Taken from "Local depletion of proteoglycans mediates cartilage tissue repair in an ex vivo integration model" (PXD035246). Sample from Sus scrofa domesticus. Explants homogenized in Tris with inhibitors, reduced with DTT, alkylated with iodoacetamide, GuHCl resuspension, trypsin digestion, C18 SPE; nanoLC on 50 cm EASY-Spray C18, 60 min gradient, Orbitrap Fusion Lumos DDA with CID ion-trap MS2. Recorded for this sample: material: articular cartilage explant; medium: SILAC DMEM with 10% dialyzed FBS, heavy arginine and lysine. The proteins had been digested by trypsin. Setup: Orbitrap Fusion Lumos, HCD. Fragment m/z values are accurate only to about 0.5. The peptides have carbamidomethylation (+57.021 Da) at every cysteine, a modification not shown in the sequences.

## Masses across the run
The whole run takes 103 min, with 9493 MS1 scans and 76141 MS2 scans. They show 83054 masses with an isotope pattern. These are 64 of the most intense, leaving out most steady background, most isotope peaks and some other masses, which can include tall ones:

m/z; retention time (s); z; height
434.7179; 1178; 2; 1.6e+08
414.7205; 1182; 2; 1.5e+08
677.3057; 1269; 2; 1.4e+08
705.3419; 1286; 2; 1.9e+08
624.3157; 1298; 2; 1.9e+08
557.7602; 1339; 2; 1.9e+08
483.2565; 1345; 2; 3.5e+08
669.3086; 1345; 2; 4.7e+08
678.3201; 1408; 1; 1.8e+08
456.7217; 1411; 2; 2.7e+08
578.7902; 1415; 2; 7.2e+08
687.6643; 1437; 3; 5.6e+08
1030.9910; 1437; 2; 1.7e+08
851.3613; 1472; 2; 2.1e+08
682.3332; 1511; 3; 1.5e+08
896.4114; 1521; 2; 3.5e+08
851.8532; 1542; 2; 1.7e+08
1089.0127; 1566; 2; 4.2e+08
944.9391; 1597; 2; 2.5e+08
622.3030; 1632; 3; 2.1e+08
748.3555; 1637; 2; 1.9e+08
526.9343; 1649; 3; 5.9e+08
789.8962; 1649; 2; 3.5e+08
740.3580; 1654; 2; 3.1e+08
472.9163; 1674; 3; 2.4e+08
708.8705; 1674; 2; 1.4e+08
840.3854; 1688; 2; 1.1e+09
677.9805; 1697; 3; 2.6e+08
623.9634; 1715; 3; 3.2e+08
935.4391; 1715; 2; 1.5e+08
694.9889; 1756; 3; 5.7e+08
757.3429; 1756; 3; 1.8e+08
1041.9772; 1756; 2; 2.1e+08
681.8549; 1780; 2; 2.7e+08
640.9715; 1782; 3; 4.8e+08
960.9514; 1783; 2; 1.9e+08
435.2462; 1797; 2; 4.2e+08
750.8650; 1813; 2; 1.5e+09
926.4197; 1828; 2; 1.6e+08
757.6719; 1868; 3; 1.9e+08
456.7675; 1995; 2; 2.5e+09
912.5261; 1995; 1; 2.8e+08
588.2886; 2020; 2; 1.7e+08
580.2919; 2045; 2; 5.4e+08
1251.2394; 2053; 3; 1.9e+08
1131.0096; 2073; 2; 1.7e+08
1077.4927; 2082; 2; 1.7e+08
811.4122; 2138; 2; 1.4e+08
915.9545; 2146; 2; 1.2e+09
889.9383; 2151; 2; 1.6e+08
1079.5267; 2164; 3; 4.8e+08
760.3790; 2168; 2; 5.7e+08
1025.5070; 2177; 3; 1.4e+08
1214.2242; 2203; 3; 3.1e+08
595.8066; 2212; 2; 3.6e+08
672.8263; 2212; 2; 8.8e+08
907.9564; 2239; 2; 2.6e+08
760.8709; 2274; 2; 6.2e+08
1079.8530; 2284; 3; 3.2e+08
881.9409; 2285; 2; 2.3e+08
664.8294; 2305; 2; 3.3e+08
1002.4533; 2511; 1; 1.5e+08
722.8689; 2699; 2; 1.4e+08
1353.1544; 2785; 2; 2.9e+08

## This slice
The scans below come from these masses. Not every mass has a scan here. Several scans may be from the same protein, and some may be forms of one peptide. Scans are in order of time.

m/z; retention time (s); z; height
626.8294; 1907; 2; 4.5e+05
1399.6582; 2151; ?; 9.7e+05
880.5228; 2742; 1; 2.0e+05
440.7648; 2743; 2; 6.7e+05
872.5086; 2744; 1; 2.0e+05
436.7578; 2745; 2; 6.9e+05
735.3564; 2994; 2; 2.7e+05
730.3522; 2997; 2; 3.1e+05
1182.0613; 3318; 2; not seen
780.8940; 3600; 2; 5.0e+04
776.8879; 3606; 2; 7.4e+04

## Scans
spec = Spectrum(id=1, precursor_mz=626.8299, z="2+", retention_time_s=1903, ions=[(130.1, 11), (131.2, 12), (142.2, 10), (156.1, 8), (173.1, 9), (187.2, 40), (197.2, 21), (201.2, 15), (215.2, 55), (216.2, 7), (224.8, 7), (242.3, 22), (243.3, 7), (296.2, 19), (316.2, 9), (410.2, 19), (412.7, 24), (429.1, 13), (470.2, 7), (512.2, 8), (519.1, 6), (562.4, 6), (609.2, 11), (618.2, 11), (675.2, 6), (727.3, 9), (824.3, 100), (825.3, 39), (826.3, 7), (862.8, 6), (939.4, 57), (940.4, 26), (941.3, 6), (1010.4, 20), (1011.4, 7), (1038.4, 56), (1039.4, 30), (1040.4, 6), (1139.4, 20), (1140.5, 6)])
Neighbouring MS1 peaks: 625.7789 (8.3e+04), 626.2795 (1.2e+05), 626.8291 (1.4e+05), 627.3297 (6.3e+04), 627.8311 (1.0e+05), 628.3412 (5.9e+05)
Peaks accounted for:
y4: 410.2
y7 +TTD: 727.3
y8 +P: 824.3
y8^2: 412.7
y9 +D: 939.4
y9^2: 470.2
y10 +V: 1038.4
y11 +T: 1139.4
b2 +IT: 215.2
b4 +VD: 429.1
b2-H2O: 197.2
b3-H2O: 296.2
a2: 187.2
b6-H2O or y6-NH3: 609.2
y8 M+1: 825.3
y9 M+1: 940.4
y10 M+1: 1039.4
y11 M+1: 1140.5
Sequence: ITVDPTTDGPTK[Label:13C(6)15N(2)], probability 99%
Source protein: Collagen alpha-1(XII) chain (COL12A1, A0A4X1UX90)

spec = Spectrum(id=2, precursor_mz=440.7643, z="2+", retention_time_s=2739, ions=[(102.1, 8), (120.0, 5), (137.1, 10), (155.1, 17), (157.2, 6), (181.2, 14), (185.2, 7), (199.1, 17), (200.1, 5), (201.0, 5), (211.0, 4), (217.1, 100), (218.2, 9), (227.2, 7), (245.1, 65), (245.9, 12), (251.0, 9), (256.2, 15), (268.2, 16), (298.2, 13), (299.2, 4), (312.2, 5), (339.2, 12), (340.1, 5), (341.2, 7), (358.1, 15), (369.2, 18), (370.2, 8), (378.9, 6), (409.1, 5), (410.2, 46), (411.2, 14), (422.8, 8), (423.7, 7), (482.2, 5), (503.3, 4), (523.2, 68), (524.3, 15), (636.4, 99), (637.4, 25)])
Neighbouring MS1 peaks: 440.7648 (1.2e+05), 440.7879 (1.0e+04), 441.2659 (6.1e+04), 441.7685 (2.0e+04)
Peaks accounted for:
y1 +K[Label:13C(6)15N(2)]: 155.1
y2 +I: 268.2
y3 +A: 339.2
y4 +A: 410.2
y5 +L: 523.2
y6 +L: 636.4
b2 +DE: 245.1
b3 +L: 358.1
y1-H2O: 137.1
b2-H2O: 227.2
a2: 217.1
y4 M+1: 411.2
y5 M+1: 524.3
y6 M+1: 637.4
Sequence: DELLAAIK[Label:13C(6)15N(2)], probability 99%
Source protein: Collagen alpha-1(XII) chain (COL12A1, A0A4X1UX90)

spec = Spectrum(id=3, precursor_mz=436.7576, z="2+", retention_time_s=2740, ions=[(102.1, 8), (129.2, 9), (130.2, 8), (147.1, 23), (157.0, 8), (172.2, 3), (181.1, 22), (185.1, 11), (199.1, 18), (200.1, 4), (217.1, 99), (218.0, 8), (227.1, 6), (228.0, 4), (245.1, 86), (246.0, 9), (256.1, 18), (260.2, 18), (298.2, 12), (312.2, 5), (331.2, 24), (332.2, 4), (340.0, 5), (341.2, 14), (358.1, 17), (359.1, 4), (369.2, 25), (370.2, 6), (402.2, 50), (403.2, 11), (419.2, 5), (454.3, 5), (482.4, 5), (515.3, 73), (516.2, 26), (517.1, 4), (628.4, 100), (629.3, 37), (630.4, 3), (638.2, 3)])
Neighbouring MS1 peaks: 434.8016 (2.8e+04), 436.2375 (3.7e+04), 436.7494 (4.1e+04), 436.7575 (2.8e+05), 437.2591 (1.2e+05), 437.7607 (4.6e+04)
Relative to scan 2, the neutral mass is about 8.01 Da lighter. Shared peaks include that scan's b2 and b3. Moved by the same mass: scan 2's y1 to 147.1, y2 to 260.2, y3 to 331.2, y4 to 402.2, y5 to 515.3.
Peaks accounted for:
y1 +K: 147.1
y2 +I: 260.2
y3 +A: 331.2
y4 +A: 402.2
y5 +L: 515.3
y6 +L: 628.4
b2 +DE: 245.1
b3 +L: 358.1
b2-H2O: 227.1
b3-H2O: 340.0
a2: 217.1
b3 M+1: 359.1
y4 M+1: 403.2
y5 M+1: 516.2
y6 M+1: 629.3
Sequence: DELLAAIK, probability 99%
Source protein: Collagen alpha-1(XII) chain (COL12A1, A0A4X1UX90)

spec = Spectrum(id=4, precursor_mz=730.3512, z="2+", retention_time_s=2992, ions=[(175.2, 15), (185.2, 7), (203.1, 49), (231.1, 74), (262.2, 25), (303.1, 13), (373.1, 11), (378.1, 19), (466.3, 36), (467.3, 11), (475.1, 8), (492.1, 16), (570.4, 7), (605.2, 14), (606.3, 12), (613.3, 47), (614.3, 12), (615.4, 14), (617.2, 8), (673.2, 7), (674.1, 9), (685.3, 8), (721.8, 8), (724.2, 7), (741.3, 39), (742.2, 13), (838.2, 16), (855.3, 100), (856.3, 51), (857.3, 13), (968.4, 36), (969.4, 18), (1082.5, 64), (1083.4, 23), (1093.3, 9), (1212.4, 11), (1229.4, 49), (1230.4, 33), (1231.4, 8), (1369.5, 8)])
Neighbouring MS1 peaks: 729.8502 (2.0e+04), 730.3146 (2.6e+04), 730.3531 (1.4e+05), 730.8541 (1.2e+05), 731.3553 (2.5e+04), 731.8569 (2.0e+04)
Peaks accounted for:
y1 +R: 175.2
y2 +Q: 303.1
y3 +Y: 466.3
y4 +F: 613.3
y5 +Q: 741.3
y6 +N: 855.3
y7 +L: 968.4
y8 +N: 1082.5
y9 +F: 1229.4
y9^2: 615.4
b2 +TE: 231.1
b3 +F: 378.1
b4 +N: 492.1
b5 +L: 605.2
y5-NH3: 724.2
y6-NH3: 838.2
y9-NH3: 1212.4
b4-NH3: 475.1
a2: 203.1
y3 M+1: 467.3
y4 M+1: 614.3
y5 M+1: 742.2
y6 M+1: 856.3
y7 M+1: 969.4
y8 M+1: 1083.4
y9 M+1: 1230.4
Sequence: TEFNLNQFYQR, probability 99%
Source protein: Collagen alpha-1(XII) chain (COL12A1, A0A4X1UX90)

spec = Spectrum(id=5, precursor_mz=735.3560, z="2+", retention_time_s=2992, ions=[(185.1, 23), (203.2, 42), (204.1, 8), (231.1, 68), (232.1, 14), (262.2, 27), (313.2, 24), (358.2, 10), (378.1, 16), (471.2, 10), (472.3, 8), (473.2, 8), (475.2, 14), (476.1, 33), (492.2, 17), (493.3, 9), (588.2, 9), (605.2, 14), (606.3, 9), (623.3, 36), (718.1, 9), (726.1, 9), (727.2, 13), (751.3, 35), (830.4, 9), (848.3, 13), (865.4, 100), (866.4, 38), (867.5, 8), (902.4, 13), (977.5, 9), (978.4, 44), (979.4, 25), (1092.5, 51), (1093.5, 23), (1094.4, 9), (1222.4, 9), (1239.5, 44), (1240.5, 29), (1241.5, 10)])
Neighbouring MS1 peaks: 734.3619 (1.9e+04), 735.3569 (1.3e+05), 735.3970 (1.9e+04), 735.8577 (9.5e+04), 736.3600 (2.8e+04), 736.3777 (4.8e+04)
Compared with scan 4, the neutral mass is about 10.01 Da heavier. The peaks in common include scan 4's b2, b3, b4 and b5. Shifted by that mass: that scan's y1 to 185.1, y2 to 313.2, y3 to 476.1, y4 to 623.3, y5 to 751.3.
Peaks accounted for:
y1 +R[Label:13C(6)15N(4)]: 185.1
y2 +Q: 313.2
y3 +Y: 476.1
y4 +F: 623.3
y5 +Q: 751.3
y6 +N: 865.4
y7 +L: 978.4
y8 +N: 1092.5
y9 +F: 1239.5
b2 +TE: 231.1
b3 +F: 378.1
b4 +N: 492.2
b5 +L: 605.2
y6-NH3: 848.3
b4-NH3: 475.2
b5-NH3: 588.2
b7-NH3: 830.4
a2: 203.2
prec-H2O^2: 726.1
y6 M+1: 866.4
y7 M+1: 979.4
y8 M+1: 1093.5
y9 M+1: 1240.5
Sequence: TEFNLNQFYQR[Label:13C(6)15N(4)], probability 99%
Source protein: Collagen alpha-1(XII) chain (COL12A1, A0A4X1UX90)

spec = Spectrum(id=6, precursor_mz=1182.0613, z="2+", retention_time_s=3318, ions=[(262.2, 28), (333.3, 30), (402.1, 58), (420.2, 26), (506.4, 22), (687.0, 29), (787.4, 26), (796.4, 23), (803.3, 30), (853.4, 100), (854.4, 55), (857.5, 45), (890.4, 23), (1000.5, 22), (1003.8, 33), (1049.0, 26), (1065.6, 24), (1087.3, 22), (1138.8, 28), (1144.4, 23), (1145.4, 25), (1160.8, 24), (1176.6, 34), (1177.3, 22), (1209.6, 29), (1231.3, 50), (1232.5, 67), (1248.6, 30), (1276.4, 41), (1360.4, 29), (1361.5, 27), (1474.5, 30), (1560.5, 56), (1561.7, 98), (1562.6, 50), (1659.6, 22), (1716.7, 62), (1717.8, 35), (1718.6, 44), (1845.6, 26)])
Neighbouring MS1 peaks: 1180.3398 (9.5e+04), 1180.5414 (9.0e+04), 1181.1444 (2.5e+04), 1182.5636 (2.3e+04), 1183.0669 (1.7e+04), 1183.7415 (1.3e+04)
Peaks accounted for:
y4: 506.4
y7 +PSY: 853.4
y8 +F: 1000.5
y9 +S: 1087.3
y10 +G: 1144.4
y11 +S: 1231.3
y12 +E: 1360.4
y14 +SL: 1560.5
y15 +V: 1659.6
y16 +G: 1716.7
b2 +NF: 262.2
b3 +A: 333.3
b4 +S: 420.2
b8: 803.3
b9 +S: 890.4
b13: 1276.4
b4-H2O: 402.1
b7-NH3: 687.0
y7 M+1: 854.4
y12 M+1: 1361.5
y16 M+1: 1717.8
Sequence: NFASVQGVSLESGSFPSYSAYR[Label:13C(6)15N(4)], probability 99%
Source protein: a variant or close relative of Collagen alpha-1(XII) chain (COL12A1, A0A4X1UX90)

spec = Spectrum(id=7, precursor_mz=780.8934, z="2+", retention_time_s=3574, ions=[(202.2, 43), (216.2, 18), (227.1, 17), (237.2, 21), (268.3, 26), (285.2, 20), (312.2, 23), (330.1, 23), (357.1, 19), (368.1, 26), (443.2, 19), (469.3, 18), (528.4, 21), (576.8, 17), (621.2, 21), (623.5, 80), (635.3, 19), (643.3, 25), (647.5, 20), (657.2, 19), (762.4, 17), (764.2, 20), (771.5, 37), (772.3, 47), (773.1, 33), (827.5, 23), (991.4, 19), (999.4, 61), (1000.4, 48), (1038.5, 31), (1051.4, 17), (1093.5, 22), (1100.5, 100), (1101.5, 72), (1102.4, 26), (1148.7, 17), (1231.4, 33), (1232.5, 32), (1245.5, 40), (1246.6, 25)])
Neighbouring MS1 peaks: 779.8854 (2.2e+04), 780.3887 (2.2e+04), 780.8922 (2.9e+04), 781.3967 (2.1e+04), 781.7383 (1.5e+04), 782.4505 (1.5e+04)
Peaks accounted for:
y2 +IK[Label:13C(6)15N(2)]: 268.3
y4 +FL: 528.4
y5 +D: 643.3
y7 +AI: 827.5
y9 +GD: 999.4
y10 +T: 1100.5
y11 +M: 1231.4
b4: 330.1
b4-H2O: 312.2
b5-H2O: 443.2
prec-H2O^2: 772.3
y9 M+1: 1000.4
y10 M+1: 1101.5
y11 M+1: 1232.5
Sequence: GGNTMTGDAIDFLIK[Label:13C(6)15N(2)], probability 99%
Source protein: Collagen alpha-1(XII) chain (COL12A1, A0A4X1UX90)

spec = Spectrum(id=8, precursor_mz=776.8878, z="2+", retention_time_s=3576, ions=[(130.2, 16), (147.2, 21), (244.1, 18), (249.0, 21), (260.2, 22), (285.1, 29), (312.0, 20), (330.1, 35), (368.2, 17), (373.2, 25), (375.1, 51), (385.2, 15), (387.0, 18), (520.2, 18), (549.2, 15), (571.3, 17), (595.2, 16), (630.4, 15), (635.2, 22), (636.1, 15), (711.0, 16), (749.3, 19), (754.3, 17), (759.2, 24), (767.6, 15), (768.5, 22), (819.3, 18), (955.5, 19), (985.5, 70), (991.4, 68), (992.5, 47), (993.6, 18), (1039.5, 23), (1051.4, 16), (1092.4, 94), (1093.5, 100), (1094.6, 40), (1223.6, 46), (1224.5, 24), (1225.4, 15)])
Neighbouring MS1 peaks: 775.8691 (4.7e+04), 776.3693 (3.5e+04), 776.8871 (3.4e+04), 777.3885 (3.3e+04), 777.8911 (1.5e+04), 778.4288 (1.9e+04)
Against scan 7, this peptide measures about 8.01 Da lighter. The peaks in common include that scan's b4. Shifted by that mass: scan 7's y2 to 260.2, y4 to 520.2, y5 to 635.2, y7 to 819.3, y9 to 991.4.
Peaks accounted for:
y1 +K: 147.2
y2 +I: 260.2
y3 +L: 373.2
y4 +F: 520.2
y5 +D: 635.2
y7 +AI: 819.3
y9 +GD: 991.4
y10 +T: 1092.4
y11 +M: 1223.6
b4: 330.1
b4-H2O: 312.0
prec-H2O^2: 767.6
y9 M+1: 992.5
y11 M+1: 1224.5
Sequence: GGNTMTGDAIDFLIK, probability 99%
Source protein: Collagen alpha-1(XII) chain (COL12A1, A0A4X1UX90)

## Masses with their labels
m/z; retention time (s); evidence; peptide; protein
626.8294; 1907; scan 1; ITVDPTTDGPTK[Label:13C(6)15N(2)]; COL12A1
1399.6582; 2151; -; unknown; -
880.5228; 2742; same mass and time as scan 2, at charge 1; DELLAAIK[Label:13C(6)15N(2)]; COL12A1
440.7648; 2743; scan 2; DELLAAIK[Label:13C(6)15N(2)]; COL12A1
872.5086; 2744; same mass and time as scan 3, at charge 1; DELLAAIK; COL12A1
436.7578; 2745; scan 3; DELLAAIK; COL12A1
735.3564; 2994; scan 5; TEFNLNQFYQR[Label:13C(6)15N(4)]; COL12A1
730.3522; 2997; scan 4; TEFNLNQFYQR; COL12A1
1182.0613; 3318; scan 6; NFASVQGVSLESGSFPSYSAYR[Label:13C(6)15N(4)]; a variant or close relative of COL12A1
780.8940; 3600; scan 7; GGNTMTGDAIDFLIK[Label:13C(6)15N(2)]; COL12A1
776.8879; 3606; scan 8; GGNTMTGDAIDFLIK; COL12A1

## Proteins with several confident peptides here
- Scans 1, 2, 3, 4, 5, 6, 7 and 8: 5 peptides of Collagen alpha-1(XII) chain (COL12A1, A0A4X1UX90) or of its close relatives.